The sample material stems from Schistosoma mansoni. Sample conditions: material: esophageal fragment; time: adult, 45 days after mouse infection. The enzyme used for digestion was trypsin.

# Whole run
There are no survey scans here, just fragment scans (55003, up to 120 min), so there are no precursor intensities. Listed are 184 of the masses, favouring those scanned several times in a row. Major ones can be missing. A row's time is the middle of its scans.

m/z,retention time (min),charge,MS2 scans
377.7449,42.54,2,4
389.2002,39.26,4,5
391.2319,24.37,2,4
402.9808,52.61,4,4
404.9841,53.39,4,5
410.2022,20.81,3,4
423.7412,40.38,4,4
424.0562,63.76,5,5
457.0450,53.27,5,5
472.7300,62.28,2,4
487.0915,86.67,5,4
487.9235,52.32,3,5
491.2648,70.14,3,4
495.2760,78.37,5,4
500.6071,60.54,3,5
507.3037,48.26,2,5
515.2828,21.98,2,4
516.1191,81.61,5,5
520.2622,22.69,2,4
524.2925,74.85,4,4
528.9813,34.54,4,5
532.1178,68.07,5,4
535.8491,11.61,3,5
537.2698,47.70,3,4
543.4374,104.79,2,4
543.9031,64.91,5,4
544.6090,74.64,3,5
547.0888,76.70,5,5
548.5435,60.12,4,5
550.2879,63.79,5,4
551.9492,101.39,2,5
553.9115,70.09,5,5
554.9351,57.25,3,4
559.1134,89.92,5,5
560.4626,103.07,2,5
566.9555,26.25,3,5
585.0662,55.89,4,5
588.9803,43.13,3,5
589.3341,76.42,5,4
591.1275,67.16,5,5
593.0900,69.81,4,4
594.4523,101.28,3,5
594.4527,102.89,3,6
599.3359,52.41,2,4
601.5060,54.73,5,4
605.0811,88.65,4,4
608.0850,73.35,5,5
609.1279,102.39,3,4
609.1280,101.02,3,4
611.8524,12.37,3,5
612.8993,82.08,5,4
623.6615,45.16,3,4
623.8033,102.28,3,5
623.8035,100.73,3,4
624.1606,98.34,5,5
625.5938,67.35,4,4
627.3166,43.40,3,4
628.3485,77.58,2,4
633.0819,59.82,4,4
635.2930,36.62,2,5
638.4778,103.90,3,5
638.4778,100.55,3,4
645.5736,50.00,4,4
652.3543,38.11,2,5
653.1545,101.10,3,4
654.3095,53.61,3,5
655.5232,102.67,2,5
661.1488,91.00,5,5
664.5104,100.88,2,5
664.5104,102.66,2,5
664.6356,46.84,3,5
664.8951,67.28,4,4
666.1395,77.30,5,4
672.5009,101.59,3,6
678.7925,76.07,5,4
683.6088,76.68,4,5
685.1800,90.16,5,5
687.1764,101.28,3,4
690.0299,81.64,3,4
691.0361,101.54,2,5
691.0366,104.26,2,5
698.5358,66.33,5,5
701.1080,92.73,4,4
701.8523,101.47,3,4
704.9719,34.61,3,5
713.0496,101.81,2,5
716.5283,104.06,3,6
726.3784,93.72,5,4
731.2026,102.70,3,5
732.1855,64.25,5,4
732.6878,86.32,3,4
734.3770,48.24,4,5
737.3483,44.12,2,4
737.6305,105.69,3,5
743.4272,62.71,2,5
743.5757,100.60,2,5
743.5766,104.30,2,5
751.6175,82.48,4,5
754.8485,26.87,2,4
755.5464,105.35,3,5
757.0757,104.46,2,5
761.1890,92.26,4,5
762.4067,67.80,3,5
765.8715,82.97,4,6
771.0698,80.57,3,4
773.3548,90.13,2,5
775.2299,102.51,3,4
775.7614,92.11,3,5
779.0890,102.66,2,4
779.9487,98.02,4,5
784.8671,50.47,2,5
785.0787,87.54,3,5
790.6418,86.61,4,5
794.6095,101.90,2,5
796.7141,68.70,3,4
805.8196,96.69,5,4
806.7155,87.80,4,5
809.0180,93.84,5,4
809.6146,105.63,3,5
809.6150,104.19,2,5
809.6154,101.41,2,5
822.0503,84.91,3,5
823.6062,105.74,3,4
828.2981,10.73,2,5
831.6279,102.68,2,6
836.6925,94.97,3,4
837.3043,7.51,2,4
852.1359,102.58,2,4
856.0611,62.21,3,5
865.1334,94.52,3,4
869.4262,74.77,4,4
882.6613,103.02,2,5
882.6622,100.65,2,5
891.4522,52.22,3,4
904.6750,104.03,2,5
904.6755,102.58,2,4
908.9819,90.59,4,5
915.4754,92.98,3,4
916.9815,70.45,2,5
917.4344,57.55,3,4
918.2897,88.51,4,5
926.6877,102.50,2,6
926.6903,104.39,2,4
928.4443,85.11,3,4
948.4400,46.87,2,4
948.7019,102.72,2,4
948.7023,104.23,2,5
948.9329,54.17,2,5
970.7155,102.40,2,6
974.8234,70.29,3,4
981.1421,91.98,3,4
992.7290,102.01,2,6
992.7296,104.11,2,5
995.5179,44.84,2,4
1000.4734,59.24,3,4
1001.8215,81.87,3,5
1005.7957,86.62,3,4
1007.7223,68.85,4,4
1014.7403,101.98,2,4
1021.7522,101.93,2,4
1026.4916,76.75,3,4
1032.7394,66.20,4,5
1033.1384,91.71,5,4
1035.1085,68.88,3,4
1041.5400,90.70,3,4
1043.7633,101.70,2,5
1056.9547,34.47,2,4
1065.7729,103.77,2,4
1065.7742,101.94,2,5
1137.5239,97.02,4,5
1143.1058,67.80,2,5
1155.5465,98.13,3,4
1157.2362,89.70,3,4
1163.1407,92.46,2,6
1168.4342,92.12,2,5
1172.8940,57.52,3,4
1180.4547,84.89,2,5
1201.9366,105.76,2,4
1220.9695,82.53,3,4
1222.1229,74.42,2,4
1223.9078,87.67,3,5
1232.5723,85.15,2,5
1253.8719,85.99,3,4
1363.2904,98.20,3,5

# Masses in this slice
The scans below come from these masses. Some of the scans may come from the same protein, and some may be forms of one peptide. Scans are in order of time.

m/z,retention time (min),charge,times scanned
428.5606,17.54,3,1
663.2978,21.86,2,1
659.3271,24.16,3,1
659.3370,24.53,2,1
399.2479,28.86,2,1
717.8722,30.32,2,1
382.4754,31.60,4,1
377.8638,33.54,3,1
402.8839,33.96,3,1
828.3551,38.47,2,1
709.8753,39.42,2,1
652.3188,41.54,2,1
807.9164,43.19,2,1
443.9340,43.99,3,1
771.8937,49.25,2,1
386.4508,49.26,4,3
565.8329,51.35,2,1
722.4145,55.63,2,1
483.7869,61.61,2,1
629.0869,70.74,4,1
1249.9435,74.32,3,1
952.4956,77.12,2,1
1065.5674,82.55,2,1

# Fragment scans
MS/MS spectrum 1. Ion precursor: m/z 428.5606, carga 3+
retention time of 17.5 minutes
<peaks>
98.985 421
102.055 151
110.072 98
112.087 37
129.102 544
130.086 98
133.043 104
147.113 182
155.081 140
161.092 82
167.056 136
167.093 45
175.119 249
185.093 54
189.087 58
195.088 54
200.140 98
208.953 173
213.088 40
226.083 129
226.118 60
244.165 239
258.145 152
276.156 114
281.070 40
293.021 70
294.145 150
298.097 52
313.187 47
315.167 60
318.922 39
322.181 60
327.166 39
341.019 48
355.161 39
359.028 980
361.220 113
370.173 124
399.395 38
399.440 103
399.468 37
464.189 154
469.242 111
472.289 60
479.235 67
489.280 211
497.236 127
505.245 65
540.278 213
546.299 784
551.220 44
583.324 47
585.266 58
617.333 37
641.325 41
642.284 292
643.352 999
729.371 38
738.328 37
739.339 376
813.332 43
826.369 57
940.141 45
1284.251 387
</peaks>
Assignments: {"y1": 175.12, "y3": 361.22, "y4": 489.28, "y5": 546.30, "y6": 643.35, "y6^2": 322.18, "b2": 200.14, "b3": 315.17, "b5": 469.24, "b6": 540.28, "b7": 641.33, "b5-18^2": 226.12, "b11-17^2": 497.24, "int. PGAT": 327.17, "int. PGQS": 370.17, "Imm-R-17": 112.09}
Match: AKDPGATPGQSVR
Est. probability: 99%
Lower-ranked matches: none
Apparently also in the isolation window: ENITSPGGHDEK (3+, m/z 428.53): y1 147.11, y2 276.16, y5 585.27, y6 642.28, y7 739.34, y8 826.37

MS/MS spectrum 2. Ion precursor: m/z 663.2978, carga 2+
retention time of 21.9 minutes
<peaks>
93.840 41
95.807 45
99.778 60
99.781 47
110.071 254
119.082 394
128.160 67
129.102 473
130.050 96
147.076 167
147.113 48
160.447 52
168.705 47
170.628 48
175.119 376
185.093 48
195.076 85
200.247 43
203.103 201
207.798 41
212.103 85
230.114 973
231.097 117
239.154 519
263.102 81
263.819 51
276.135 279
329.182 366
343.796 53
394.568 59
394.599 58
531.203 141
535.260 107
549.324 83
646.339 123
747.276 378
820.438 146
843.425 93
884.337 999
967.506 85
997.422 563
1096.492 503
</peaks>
Assignments: {"y1": 147.08, "y7": 747.28, "y8": 884.34, "y9": 997.42, "y10": 1096.49, "b2": 230.11, "b3": 329.18, "y1-17": 130.05, "y2-17": 231.10, "b2-18": 212.10, "Imm-H": 110.07}
Match: TQVLHTDSSSTQ with a sodium ion in place of a proton (+21.982 Da); the site is not settled
Est. probability: 40%
Lower-ranked matches: another sequence or form, probability 60%

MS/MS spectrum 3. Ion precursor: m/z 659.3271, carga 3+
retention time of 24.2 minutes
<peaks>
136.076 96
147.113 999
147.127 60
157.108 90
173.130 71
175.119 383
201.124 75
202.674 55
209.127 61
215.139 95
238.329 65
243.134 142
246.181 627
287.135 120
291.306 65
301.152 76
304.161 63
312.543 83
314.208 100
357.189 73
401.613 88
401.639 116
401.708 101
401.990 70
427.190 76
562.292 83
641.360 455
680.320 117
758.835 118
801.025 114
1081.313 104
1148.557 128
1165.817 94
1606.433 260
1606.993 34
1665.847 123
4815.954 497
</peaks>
Assignments: {"y1": 147.11, "y2": 246.18, "b3": 357.19, "b13^2": 758.84, "int. TIV": 314.21}
Match: RAETSNRVDDNEETIVK
Est. probability: 90%
Lower-ranked matches: none

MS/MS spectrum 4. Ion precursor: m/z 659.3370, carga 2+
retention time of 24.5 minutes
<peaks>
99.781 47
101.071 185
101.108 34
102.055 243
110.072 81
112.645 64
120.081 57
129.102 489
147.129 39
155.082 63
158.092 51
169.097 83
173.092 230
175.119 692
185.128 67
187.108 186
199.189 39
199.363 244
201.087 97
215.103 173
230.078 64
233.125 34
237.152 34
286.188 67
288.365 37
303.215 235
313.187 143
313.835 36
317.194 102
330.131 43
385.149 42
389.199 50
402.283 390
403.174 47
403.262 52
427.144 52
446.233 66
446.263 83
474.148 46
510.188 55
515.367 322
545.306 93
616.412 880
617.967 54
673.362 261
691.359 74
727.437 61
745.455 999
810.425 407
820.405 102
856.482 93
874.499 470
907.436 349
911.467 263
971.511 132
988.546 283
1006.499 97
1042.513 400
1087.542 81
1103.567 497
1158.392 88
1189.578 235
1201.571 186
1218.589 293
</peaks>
Assignments: {"y1": 175.12, "y2": 303.22, "y3": 402.28, "y4": 515.37, "y5": 616.41, "y6": 745.46, "y7": 874.50, "y8": 988.55, "y9": 1103.57, "y10": 1218.59, "b2": 215.10, "b3": 330.13, "y1-17": 158.09, "y2-17": 286.19, "y6-18": 727.44, "y7-18": 856.48, "y8-17": 971.51, "y10-17": 1201.57, "b4-17": 427.14, "a2": 187.11, "int. DN": 230.08, "int. DDNE": 474.15, "Imm-K": 101.11, "Imm-E": 102.06}
Match: VDDNEETIVKR
Est. probability: 99%
Lower-ranked matches: none

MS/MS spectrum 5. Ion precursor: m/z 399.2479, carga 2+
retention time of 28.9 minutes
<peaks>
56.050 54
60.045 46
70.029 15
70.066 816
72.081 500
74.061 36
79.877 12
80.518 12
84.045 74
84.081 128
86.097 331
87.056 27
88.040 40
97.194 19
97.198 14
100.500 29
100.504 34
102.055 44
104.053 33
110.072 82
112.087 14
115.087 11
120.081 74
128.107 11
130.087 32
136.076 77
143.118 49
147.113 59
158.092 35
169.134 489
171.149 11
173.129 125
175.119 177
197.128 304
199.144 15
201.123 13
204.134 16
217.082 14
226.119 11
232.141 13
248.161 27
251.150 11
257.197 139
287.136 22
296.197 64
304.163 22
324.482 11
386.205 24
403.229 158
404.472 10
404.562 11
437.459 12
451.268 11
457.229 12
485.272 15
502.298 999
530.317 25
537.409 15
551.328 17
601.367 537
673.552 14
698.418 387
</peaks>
Assignments: {"y1": 175.12, "y2": 304.16, "y3": 403.23, "y4": 502.30, "y5": 601.37, "y6": 698.42, "b2": 197.13, "b3": 296.20, "y1-17": 158.09, "y2-17": 287.14, "y3-17": 386.21, "y4-17": 485.27, "a2": 169.13, "int. VV-28": 171.15, "int. VV": 199.14, "Imm-P": 70.07, "Imm-V": 72.08, "Imm-E-18": 84.05, "Imm-E": 102.06, "Imm-R-17": 112.09}
Match: VPVVVER
Est. probability: 99%
Lower-ranked matches: none

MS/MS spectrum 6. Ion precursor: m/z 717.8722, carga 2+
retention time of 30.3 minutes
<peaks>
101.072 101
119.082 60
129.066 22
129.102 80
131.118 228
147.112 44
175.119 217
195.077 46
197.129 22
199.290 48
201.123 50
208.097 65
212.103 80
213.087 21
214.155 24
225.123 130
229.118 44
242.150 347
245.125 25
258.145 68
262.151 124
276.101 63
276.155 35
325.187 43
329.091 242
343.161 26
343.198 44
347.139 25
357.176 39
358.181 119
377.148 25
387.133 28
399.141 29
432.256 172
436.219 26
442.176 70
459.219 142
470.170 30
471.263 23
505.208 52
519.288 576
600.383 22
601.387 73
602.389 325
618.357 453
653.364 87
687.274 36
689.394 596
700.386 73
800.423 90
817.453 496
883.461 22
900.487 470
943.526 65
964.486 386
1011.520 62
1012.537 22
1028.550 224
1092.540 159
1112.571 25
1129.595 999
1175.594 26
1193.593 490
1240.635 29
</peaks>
Assignments: {"y1": 175.12, "y2": 262.15, "y4": 432.26, "y5": 519.29, "y6": 618.36, "y7": 689.39, "y8": 817.45, "y9": 964.49, "y10": 1092.54, "y11": 1193.59, "b2": 242.15, "b3": 343.20, "y2-17": 245.13, "y8-17": 800.42, "y9-64": 900.49, "y10-64": 1028.55, "y11-64": 1129.60, "b2-17": 225.12, "b3-18": 325.19, "a2": 214.16, "int. LS": 201.12, "int. AVS": 258.15, "int. QM(+15.99)": 276.10, "int. M(+15.99)QA": 347.14, "int. TQM(+15.99)": 377.15, "int. QTQM(+15.99)": 505.21, "Imm-Q": 101.07}
Match: IQTQM(+15.99)QAVSGLSR
Est. probability: 99%
Lower-ranked matches: none

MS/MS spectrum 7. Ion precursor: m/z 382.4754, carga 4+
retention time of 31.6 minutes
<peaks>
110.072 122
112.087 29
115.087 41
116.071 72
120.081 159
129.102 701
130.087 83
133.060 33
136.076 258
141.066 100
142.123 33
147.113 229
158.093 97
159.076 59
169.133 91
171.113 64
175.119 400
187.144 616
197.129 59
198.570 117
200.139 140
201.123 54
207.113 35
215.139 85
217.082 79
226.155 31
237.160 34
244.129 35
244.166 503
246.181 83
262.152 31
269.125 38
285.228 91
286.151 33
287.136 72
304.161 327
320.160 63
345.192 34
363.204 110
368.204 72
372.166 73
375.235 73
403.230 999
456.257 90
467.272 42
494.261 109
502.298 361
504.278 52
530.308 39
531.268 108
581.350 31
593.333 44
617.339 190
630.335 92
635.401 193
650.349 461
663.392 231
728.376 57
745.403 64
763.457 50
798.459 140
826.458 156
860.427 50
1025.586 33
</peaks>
Compared with scan 5, the neutral mass is about 729.39 Da heavier. Recurring here: that scan's y1, y2, y3 and y4. Moved by the same mass: scan 5's b3 to 1025.59 (b9 here).
Assignments: {"y1": 175.12, "y2": 304.16, "y3": 403.23, "y4": 502.30, "b2": 200.14, "b3": 363.20, "b9": 1025.59, "y1-17": 158.09, "y2-18": 286.15, "y2-17": 287.14, "b3-18": 345.19, "int. PNR": 368.20, "int. PNRV": 467.27, "int. YPNR": 531.27, "int. PNRVPV": 663.39, "Imm-R-17": 112.09, "Imm-Y": 136.08}
Match: AKYPNRVPVVVER
Est. probability: 99%
Lower-ranked matches: none
Apparently also in the isolation window: TLADQSFHVK (3+, m/z 382.54): y1 147.11, b2 215.14, y2 246.18, y4 530.31, y5 617.34, y6 745.40, y7 860.43

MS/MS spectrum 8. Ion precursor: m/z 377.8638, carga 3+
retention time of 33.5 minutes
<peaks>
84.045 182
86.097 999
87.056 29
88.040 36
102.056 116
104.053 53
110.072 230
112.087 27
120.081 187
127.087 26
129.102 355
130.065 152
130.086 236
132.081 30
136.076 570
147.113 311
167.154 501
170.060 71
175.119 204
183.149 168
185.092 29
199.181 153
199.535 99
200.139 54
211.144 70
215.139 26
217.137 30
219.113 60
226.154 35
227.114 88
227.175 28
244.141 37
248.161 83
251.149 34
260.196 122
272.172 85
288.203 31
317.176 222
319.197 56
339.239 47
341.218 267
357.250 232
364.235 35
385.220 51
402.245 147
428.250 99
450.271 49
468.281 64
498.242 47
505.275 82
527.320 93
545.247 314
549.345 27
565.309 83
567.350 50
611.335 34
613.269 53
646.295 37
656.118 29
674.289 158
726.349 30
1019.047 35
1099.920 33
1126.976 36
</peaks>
Assignments: {"y1": 147.11, "y2": 260.20, "y3": 357.25, "b2": 244.14, "b4": 545.25, "b5": 674.29, "y1-18": 129.10, "y1-17": 130.09, "y3-18": 339.24, "b2-17": 227.11, "a5": 646.30, "Imm-E-18": 84.05, "Imm-L/I": 86.10, "Imm-D": 88.04, "Imm-E": 102.06, "Imm-R-17": 112.09}
Match: SRWDETPLK
Est. probability: 99%
Lower-ranked matches: none

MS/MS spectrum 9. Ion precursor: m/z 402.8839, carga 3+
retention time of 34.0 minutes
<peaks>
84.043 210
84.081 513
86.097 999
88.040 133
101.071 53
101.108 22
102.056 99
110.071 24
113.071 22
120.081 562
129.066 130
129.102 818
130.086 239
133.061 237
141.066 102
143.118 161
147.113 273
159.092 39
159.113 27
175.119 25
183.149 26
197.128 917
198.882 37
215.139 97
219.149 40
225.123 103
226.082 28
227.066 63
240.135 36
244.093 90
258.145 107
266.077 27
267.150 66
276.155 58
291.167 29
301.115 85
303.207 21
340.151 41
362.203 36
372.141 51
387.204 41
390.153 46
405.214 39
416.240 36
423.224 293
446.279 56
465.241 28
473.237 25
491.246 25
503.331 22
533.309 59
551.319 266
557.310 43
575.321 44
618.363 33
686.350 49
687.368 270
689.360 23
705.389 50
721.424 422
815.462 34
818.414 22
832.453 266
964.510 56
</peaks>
Assignments: {"y1": 147.11, "y2": 276.16, "y3": 423.22, "y4": 551.32, "y6": 721.42, "y8": 964.51, "y1-18": 129.10, "y1-17": 130.09, "y2-18": 258.15, "y3-18": 405.21, "y4-18": 533.31, "y7-17": 832.45, "y7-18^2": 416.24, "b2-18": 225.12, "b3-18": 340.15, "a1": 102.06, "a2": 215.14, "int. DQ": 244.09, "int. DQG": 301.12, "int. GIKF": 446.28, "Imm-E-18": 84.04, "Imm-K-17": 84.08, "Imm-L/I": 86.10, "Imm-D": 88.04, "Imm-Q": 101.07, "Imm-K": 101.11, "Imm-F": 120.08}
Match: ELDQGIKFEK
Est. probability: 99%
Lower-ranked matches: none
Apparently also in the isolation window: FFVKPVEASGK (3+, m/z 403.56): y3 291.17, y4 362.20, y5 491.25, y7 687.37, y8 815.46

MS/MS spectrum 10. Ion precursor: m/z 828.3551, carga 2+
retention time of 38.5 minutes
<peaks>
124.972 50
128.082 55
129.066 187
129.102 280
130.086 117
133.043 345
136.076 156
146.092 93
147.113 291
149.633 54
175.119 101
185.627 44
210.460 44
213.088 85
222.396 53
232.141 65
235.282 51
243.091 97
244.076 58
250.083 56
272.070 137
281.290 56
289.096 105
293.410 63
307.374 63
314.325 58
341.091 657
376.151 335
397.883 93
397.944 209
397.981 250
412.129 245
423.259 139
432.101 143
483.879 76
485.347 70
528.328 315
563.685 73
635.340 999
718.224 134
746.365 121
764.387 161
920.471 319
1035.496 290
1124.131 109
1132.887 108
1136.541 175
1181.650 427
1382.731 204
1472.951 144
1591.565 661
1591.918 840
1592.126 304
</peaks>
Assignments: {"y1": 147.11, "y3": 423.26, "y5": 635.34, "y6": 764.39, "y8": 920.47, "y9": 1035.50, "y10": 1136.54, "b2": 289.10, "y1-18": 129.10, "y1-17": 130.09, "y6-18": 746.37, "b2-17": 272.07, "b3-17": 432.10, "b6-18": 718.22, "int. PDY": 376.15, "Imm-C(cam)": 133.04, "Imm-Y": 136.08}
Match: QC(+57.02)C(+57.02)ATDGVEPDYIK
Est. probability: 99%
Lower-ranked matches: none

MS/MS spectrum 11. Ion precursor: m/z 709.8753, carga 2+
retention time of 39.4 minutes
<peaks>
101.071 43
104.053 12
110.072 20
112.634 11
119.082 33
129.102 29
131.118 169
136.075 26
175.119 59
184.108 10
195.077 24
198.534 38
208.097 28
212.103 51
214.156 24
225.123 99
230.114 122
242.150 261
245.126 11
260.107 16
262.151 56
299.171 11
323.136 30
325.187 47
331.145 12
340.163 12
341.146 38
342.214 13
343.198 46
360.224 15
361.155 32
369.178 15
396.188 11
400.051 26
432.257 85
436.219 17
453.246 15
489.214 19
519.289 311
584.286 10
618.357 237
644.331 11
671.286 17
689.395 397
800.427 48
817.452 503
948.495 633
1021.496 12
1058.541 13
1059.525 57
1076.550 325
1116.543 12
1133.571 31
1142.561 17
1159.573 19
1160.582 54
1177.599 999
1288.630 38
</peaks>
Relative to scan 6, this peptide measures about 15.99 Da lighter. Recurring here: scan 6's b3, y1, y2, y4, y5, y6, y7 and y8. Shifted by that mass: that scan's y9 to 948.50, y10 to 1076.55, y11 to 1177.60.
Assignments: {"y1": 175.12, "y2": 262.15, "y4": 432.26, "y5": 519.29, "y6": 618.36, "y7": 689.40, "y8": 817.45, "y9": 948.50, "y10": 1076.55, "y11": 1177.60, "b2": 242.15, "b3": 343.20, "y2-17": 245.13, "y8-17": 800.43, "y10-18": 1058.54, "y10-17": 1059.53, "y11-17": 1160.58, "y12-17": 1288.63, "y12-18^2": 644.33, "b2-17": 225.12, "b3-18": 325.19, "b4-18": 453.25, "b5-18": 584.29, "a2": 214.16, "int. QT-18": 212.10, "int. QT": 230.11, "int. QM": 260.11, "int. QAV": 299.17, "int. MQA": 331.15, "int. TQM": 361.16, "int. QTQM": 489.21, "Imm-Q": 101.07, "Imm-M": 104.05}
Match: IQTQMQAVSGLSR
Est. probability: 99%
Lower-ranked matches: none

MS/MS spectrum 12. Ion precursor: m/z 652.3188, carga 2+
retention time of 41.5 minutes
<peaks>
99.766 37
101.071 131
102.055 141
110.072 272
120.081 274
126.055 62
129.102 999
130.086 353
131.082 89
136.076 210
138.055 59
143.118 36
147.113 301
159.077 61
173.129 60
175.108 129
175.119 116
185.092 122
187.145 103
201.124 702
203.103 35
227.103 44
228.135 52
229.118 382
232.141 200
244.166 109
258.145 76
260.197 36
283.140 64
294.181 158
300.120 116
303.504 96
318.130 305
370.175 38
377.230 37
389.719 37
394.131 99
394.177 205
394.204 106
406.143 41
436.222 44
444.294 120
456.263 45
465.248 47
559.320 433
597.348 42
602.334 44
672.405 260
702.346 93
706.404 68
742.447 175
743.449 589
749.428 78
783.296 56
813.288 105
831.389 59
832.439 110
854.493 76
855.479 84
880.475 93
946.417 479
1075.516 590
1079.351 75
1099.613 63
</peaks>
Assignments: {"y1": 175.12, "y2": 232.14, "y4": 444.29, "y5": 559.32, "y6": 672.41, "y7": 832.44, "y9": 1075.52, "b2": 229.12, "a2": 201.12, "Imm-E": 102.06}
Match: VEENC(+57.02)IDLVGR
Est. probability: 99%
Lower-ranked matches: none

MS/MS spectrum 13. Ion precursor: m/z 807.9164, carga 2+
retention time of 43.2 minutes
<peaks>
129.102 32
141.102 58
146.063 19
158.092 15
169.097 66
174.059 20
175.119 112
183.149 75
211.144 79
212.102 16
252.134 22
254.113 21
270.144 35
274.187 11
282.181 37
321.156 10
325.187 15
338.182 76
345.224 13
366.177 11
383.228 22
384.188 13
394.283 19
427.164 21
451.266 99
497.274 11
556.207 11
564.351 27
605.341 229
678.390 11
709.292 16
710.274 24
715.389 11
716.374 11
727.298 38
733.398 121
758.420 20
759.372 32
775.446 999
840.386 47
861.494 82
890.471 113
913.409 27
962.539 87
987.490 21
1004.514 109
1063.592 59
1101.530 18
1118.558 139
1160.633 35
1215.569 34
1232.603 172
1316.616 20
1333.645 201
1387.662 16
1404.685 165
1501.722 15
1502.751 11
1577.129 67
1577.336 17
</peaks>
Assignments: {"y1": 175.12, "y2": 338.18, "y3": 451.27, "y4": 564.35, "y5": 678.39, "y6": 775.45, "y7": 890.47, "y8": 1004.51, "y9": 1118.56, "y10": 1232.60, "y11": 1333.65, "y12": 1404.69, "b2": 211.14, "b3": 282.18, "b4": 383.23, "b5": 497.27, "b8": 840.39, "y1-17": 158.09, "y2-17": 321.16, "y6-17": 758.42, "y8-17": 987.49, "y9-17": 1101.53, "y10-17": 1215.57, "y11-17": 1316.62, "y12-17": 1387.66, "a2": 183.15, "int. PA-28": 141.10, "int. PA": 169.10, "int. PN": 212.10, "int. PAT-18": 252.13, "int. PAT": 270.14, "int. PNI": 325.19, "int. PATN": 384.19}
Match: LPATNNNDPNILYR
Est. probability: 99%
Lower-ranked matches: none

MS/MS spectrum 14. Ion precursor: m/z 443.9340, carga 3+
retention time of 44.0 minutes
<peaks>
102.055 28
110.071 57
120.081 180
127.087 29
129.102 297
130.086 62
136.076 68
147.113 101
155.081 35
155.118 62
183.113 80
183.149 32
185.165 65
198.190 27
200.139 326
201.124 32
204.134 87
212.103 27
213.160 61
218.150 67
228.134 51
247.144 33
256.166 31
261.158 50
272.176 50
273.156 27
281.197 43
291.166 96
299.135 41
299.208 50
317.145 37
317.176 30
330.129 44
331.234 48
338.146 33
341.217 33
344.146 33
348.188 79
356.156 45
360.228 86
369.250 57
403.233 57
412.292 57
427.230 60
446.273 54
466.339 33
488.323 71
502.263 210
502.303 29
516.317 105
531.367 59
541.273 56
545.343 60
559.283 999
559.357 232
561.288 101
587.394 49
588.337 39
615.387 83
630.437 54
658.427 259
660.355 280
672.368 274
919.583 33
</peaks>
Assignments: {"y1": 147.11, "y2": 204.13, "y3": 291.17, "y4": 348.19, "y6": 502.26, "y7": 559.28, "y8": 672.37, "b2": 200.14, "b3": 299.21, "b4": 412.29, "b5": 559.36, "b6": 658.43, "y1-18": 129.10, "y1-17": 130.09, "y3-18": 273.16, "y5-18": 427.23, "y7-18": 541.27, "b2-17": 183.11, "b3-18": 281.20, "a5": 531.37, "a6": 630.44, "int. GP-28": 127.09, "int. GP": 155.08, "int. VI-28": 185.17, "int. GGP": 212.10, "int. VI": 213.16, "int. LGG": 228.13, "int. FV": 247.14, "int. IF": 261.16, "int. GPGS": 299.14, "int. VIF": 360.23, "int. KVIF": 488.32, "Imm-F": 120.08}
Match: AKVIFVLGGPGSGK
Est. probability: 99%
Lower-ranked matches: none

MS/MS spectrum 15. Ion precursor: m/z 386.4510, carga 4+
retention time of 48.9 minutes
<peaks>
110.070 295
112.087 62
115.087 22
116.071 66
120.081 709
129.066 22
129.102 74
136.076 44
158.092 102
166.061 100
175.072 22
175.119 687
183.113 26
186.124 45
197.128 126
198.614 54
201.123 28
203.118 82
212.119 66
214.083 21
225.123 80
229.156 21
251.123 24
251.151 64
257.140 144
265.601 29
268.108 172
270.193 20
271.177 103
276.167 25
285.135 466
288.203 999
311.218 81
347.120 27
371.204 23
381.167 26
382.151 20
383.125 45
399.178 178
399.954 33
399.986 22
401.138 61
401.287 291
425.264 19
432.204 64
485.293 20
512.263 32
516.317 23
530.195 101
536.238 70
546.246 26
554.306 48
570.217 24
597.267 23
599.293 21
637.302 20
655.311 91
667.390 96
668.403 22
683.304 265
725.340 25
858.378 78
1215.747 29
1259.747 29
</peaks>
Assignments: {"y1": 175.12, "y2": 288.20, "y3": 401.29, "y4": 516.32, "y10^3": 371.20, "b2": 285.14, "b3": 432.20, "b4": 546.25, "b5": 683.30, "y1-17": 158.09, "y2-18": 270.19, "y2-17": 271.18, "a2": 257.14, "a5": 655.31, "int. SS": 175.07, "int. LS-18": 183.11, "int. LS": 201.12, "int. HL": 251.15, "int. SSGD": 347.12, "int. HFN": 399.18, "int. FNHL": 512.26, "int. HFNH": 536.24, "Imm-H": 110.07, "Imm-R-17": 112.09, "Imm-F": 120.08}
Match: FHFNHLSSGDLLR
Est. probability: 99%
Lower-ranked matches: none

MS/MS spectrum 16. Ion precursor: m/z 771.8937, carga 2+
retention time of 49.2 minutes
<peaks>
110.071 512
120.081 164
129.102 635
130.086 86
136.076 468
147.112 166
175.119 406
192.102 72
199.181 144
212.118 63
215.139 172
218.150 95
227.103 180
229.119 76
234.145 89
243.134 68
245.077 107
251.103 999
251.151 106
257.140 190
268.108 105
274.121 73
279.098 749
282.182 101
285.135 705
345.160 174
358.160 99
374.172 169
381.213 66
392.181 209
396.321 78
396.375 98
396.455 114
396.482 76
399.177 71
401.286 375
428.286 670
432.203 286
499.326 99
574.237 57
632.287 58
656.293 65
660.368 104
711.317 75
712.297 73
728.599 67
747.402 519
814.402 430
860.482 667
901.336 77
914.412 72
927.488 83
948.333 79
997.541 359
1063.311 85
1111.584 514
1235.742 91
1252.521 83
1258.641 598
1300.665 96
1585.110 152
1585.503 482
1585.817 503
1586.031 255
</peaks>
Same neutral mass as scan 15, in a different charge state and at about the same time. Recurring here: scan 15's b2, b3, y1 and y3.
Assignments: {"y1": 175.12, "y3": 401.29, "y6": 660.37, "y7": 747.40, "y8": 860.48, "y9": 997.54, "y10": 1111.58, "y11": 1258.64, "b2": 285.14, "b3": 432.20, "a2": 257.14, "int. HFN": 399.18, "Imm-H": 110.07, "Imm-F": 120.08}
Match: FHFNHLSSGDLLR
Est. probability: 99%
Lower-ranked matches: none

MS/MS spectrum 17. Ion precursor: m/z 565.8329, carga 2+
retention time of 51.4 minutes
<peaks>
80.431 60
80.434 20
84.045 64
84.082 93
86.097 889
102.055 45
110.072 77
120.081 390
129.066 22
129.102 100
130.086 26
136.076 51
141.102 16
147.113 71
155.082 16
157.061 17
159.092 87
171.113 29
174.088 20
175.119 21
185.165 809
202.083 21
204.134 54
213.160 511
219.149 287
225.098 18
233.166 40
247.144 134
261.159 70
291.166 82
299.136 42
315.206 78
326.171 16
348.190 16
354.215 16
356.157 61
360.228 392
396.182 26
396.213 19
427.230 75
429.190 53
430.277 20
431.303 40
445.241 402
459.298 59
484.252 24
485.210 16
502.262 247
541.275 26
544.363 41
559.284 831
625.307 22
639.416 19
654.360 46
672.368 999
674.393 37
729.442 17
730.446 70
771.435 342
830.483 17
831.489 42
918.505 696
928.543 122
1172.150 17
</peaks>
Compared with scan 14, the neutral mass is about 199.13 Da lighter. The peaks in common include that scan's y1, y2, y3, y4, y6, y7 and y8. Shifted by that mass: that scan's b4 to 213.16 (b2 here), b5 to 360.23 (b3 here), b6 to 459.30 (b4 here).
Assignments: {"y1": 147.11, "y2": 204.13, "y3": 291.17, "y4": 348.19, "y5": 445.24, "y6": 502.26, "y7": 559.28, "y8": 672.37, "y9": 771.44, "y10": 918.51, "b2": 213.16, "b3": 360.23, "b4": 459.30, "y1-18": 129.10, "y1-17": 130.09, "y5-18": 427.23, "y6-18": 484.25, "y7-18": 541.28, "y8-18": 654.36, "a2": 185.17, "a4": 431.30, "int. GP": 155.08, "int. LG": 171.11, "int. FV-28": 219.15, "int. IF-28": 233.17, "int. FV": 247.14, "int. IF": 261.16, "Imm-K-17": 84.08, "Imm-L/I": 86.10, "Imm-F": 120.08}
Match: VIFVLGGPGSGK
Est. probability: 99%
Lower-ranked matches: none
Apparently also in the isolation window: NSPTWIALAR (2+, m/z 564.81): y1 175.12, b2 202.08, b3 299.14, y4 430.28, y6 729.44, y7 830.48

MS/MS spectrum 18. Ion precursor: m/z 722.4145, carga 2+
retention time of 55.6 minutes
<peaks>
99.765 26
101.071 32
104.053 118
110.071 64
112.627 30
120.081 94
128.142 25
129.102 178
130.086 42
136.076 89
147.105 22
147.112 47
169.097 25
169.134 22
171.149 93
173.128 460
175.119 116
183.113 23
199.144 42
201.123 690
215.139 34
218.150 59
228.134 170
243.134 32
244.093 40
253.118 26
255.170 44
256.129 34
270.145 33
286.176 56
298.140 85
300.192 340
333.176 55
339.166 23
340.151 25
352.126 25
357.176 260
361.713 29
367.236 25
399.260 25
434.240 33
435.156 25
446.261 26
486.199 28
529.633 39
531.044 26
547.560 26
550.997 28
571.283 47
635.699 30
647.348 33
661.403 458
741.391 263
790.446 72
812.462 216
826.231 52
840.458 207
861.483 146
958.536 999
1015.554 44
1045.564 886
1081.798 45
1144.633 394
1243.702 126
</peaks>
Assignments: {"y1": 175.12, "y5": 661.40, "y6": 790.45, "y7": 861.48, "y8": 958.54, "y9": 1045.56, "y10": 1144.63, "y11": 1243.70, "b2": 201.12, "b3": 300.19, "b4": 399.26, "y3-17": 434.24, "b2-18": 183.11, "a2": 173.13, "int. PA": 169.10, "int. VV-28": 171.15, "int. VV": 199.14, "int. SPA": 256.13, "int. VVS": 286.18, "int. PAE": 298.14, "Imm-Y": 136.08}
Match: SIVVSPAEPIYLR
Est. probability: 99%
Lower-ranked matches: none

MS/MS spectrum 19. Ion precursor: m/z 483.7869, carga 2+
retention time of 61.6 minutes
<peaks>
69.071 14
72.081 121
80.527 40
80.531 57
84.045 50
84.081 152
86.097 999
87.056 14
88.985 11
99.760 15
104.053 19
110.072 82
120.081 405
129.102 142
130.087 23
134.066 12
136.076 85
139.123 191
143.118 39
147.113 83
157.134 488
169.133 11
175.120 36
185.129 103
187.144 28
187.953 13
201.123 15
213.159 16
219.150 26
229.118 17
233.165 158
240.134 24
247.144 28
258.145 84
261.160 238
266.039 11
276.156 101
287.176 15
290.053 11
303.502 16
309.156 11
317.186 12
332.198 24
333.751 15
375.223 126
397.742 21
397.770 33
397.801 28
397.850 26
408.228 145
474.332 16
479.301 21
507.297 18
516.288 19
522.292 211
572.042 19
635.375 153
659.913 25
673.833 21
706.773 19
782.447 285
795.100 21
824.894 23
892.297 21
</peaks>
Assignments: {"y1": 147.11, "y2": 276.16, "y3": 375.22, "y4": 522.29, "y5": 635.38, "y6": 782.45, "b2": 185.13, "b3": 332.20, "y1-18": 129.10, "y1-17": 130.09, "y2-18": 258.15, "a2": 157.13, "int. VE-28": 201.12, "int. FV-28": 219.15, "int. VE": 229.12, "int. LF-28": 233.17, "int. FV": 247.14, "int. LF": 261.16, "int. FLF": 408.23, "int. FLFV": 507.30, "Imm-V": 72.08, "Imm-E-18": 84.05, "Imm-K-17": 84.08, "Imm-L/I": 86.10, "Imm-F": 120.08}
Match: ALFLFVEK
Est. probability: 99%
Lower-ranked matches: none

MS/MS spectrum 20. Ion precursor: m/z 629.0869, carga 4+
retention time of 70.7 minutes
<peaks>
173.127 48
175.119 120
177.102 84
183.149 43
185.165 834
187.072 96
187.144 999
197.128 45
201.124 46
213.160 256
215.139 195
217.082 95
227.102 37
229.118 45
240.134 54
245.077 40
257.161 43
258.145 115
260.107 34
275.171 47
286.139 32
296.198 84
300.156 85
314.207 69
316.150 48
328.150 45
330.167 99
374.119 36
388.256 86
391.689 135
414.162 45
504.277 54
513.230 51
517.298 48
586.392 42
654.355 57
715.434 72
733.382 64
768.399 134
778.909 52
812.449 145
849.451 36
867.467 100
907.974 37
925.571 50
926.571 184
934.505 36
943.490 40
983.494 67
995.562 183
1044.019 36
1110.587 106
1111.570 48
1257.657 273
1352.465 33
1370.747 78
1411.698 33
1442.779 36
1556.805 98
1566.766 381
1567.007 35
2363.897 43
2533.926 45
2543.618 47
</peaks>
Assignments: {"y2": 275.17, "y3": 388.26, "y4": 517.30, "y5": 654.36, "y6": 768.40, "y7": 867.47, "y8": 995.56, "y9": 1110.59, "y10": 1257.66, "y11": 1370.75, "y13": 1556.81, "y13^2": 778.91, "y19^2": 1044.02, "b2": 213.16, "b3": 314.21, "y2-18": 257.16, "y2-17": 258.15, "y7-18": 849.45, "b3-18": 296.20, "b21-17^2": 1111.57, "a2": 185.17, "int. TV-28": 173.13, "int. DA": 187.07, "int. IT-28": 187.14, "int. IT-18": 197.13, "int. TV": 201.12, "int. IT": 215.14, "int. ID": 229.12, "int. VDA": 286.14, "int. IDA": 300.16, "int. TVD": 316.15, "int. TID": 330.17, "int. IFDK": 504.28}
Match: VITIDASGTVDAIFDKVNHELQK
Est. probability: 99%
Lower-ranked matches: none

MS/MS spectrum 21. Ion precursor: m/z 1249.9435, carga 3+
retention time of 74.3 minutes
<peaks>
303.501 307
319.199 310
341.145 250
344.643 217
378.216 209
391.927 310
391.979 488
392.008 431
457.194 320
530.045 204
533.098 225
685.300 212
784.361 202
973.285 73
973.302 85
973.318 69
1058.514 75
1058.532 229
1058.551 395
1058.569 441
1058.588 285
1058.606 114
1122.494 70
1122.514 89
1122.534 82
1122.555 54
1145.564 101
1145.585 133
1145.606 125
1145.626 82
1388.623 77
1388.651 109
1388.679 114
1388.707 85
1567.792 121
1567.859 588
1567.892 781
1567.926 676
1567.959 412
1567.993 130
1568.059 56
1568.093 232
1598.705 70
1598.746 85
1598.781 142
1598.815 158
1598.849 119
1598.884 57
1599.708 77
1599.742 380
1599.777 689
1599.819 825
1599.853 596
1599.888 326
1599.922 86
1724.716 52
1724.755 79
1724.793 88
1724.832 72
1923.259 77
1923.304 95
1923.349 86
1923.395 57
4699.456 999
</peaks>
Assignments: {"y3": 319.20, "y9": 1058.57, "y10": 1145.61, "y12": 1388.68, "y14": 1598.82, "b10": 1122.51}
Match: YSIGEAC(+57.02)LIDPTEELVETQPIDQSPIQQC(+57.02)LATK selected as M+1
Est. probability: 55%
Lower-ranked matches: another sequence or form, probability 45%

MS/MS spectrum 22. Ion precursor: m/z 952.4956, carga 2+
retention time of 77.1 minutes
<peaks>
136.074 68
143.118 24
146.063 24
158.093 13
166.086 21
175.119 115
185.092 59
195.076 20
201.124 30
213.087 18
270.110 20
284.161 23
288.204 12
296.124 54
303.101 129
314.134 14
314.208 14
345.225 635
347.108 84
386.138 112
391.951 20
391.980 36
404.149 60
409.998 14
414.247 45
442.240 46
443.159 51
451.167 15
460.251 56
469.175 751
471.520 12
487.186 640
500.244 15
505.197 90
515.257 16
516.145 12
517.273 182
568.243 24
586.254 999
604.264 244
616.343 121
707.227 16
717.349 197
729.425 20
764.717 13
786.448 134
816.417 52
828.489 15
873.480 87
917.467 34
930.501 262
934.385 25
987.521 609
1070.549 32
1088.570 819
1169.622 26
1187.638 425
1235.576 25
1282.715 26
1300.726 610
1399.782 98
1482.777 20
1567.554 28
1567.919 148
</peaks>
Assignments: no assignments
Match: unassigned

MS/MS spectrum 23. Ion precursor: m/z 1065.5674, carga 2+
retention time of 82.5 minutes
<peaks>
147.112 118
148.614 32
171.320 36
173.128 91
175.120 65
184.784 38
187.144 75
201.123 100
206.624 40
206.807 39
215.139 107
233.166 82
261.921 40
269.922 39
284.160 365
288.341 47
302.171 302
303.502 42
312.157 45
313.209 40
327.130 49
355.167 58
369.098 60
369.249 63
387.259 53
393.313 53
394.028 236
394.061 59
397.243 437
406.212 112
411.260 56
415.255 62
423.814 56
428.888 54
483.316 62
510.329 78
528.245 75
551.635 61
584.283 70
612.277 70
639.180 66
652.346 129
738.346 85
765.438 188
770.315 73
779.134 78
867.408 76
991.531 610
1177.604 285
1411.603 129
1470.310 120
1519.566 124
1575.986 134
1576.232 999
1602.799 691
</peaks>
Assignments: {"y1": 147.11, "y3": 406.21, "y5": 652.35, "y6": 765.44, "y8": 991.53, "y9": 1177.60, "y14": 1602.80, "b2": 201.12, "b3": 302.17, "b4": 415.26, "b3-18": 284.16, "b4-18": 397.24, "b5-18": 510.33, "a2": 173.13, "a4": 387.26, "int. TL-28": 187.14, "int. TL": 215.14, "int. PGDG": 327.13, "int. PGDGVW": 612.28}
Match: TVTLLPGDGVWPELFVC(+57.02)VK
Est. probability: 99%
Lower-ranked matches: none

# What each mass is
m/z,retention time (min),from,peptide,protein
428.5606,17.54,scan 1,AKDPGATPGQSVR,"Splicing factor 3b, subunit 1-related (A0A3Q0KNI0)"
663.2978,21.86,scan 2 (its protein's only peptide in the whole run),TQVLHTDSSSTQ + a sodium ion in place of a proton (+21.982 Da) (site open) (only a guess),"Dynein light chain (G4V850), if the peptide is right (rests on one peptide)"
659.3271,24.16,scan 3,RAETSNRVDDNEETIVK,Smp_071390 (or a close relative)
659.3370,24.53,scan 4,VDDNEETIVKR,Smp_071390 (or a close relative)
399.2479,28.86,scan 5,VPVVVER,Putative gaba(A) receptor-associated protein (G4VLS0)
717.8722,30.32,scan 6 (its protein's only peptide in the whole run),IQTQM(+15.99)QAVSGLSR,Calcium-transporting ATPase (A0A5K4F7M1) (rests on one peptide)
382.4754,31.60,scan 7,AKYPNRVPVVVER,Putative gaba(A) receptor-associated protein (G4VLS0)
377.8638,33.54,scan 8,SRWDETPLK,"Splicing factor 3b, subunit 1-related (A0A3Q0KNI0)"
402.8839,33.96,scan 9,ELDQGIKFEK,Smp_071390 (or a close relative)
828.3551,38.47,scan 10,QC(+57.02)C(+57.02)ATDGVEPDYIK,"Splicing factor 3b, subunit 1-related (A0A3Q0KNI0)"
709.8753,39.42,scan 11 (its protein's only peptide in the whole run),IQTQMQAVSGLSR,Calcium-transporting ATPase (A0A5K4F7M1) (rests on one peptide)
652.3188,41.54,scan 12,VEENC(+57.02)IDLVGR,"Splicing factor 3b, subunit 1-related (A0A3Q0KNI0)"
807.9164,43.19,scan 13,LPATNNNDPNILYR,Uncharacterized protein (A0A5K4FBY5)
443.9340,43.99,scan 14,AKVIFVLGGPGSGK,Smp_071390 (or a close relative)
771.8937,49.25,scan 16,FHFNHLSSGDLLR,Smp_071390 (or a close relative)
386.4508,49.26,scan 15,FHFNHLSSGDLLR,Smp_071390 (or a close relative)
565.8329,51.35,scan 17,VIFVLGGPGSGK,Smp_071390 (or a close relative)
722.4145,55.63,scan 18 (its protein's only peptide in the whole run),SIVVSPAEPIYLR,SID1 transmembrane family member 1 (A0A5K4FBR5) (rests on one peptide)
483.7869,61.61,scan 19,ALFLFVEK,Putative gaba(A) receptor-associated protein (G4VLS0)
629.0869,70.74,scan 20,VITIDASGTVDAIFDKVNHELQK,Smp_071390 (or a close relative)
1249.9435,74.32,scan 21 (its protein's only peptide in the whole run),YSIGEAC(+57.02)LIDPTEELVETQPIDQSPIQQC(+57.02)LATK selected as M+1 (uncertain),"Ubiquitin carboxyl-terminal hydrolase MINDY (A0A3Q0KTX6), if the peptide is right (rests on one peptide)"
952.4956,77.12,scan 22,unknown,-
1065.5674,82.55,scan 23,TVTLLPGDGVWPELFVC(+57.02)VK,"Isocitrate dehydrogenase [NAD] subunit, mitochondrial (A0A3Q0KCX7)"

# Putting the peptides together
- Scans 1, 8, 10 and 12: 4 peptides of Splicing factor 3b, subunit 1-related (A0A3Q0KNI0). These scans cover residues 154-166, 264-272, 780-793 and 1017-1027 of its 1290 residues.
- Scans 3, 4, 9, 14, 15, 16, 17 and 20: 7 peptides of Adenylate kinase 1 (Smp_071390, G4V9S0). These scans cover residues 9-22, 33-45, 99-108, 133-150 and 171-193 of its 197 residues. Each could also come from a close relative.
- Scans 5, 7 and 19: 3 peptides of Putative gaba(A) receptor-associated protein (G4VLS0). These scans cover residues 23-35 and 75-82 of its 119 residues.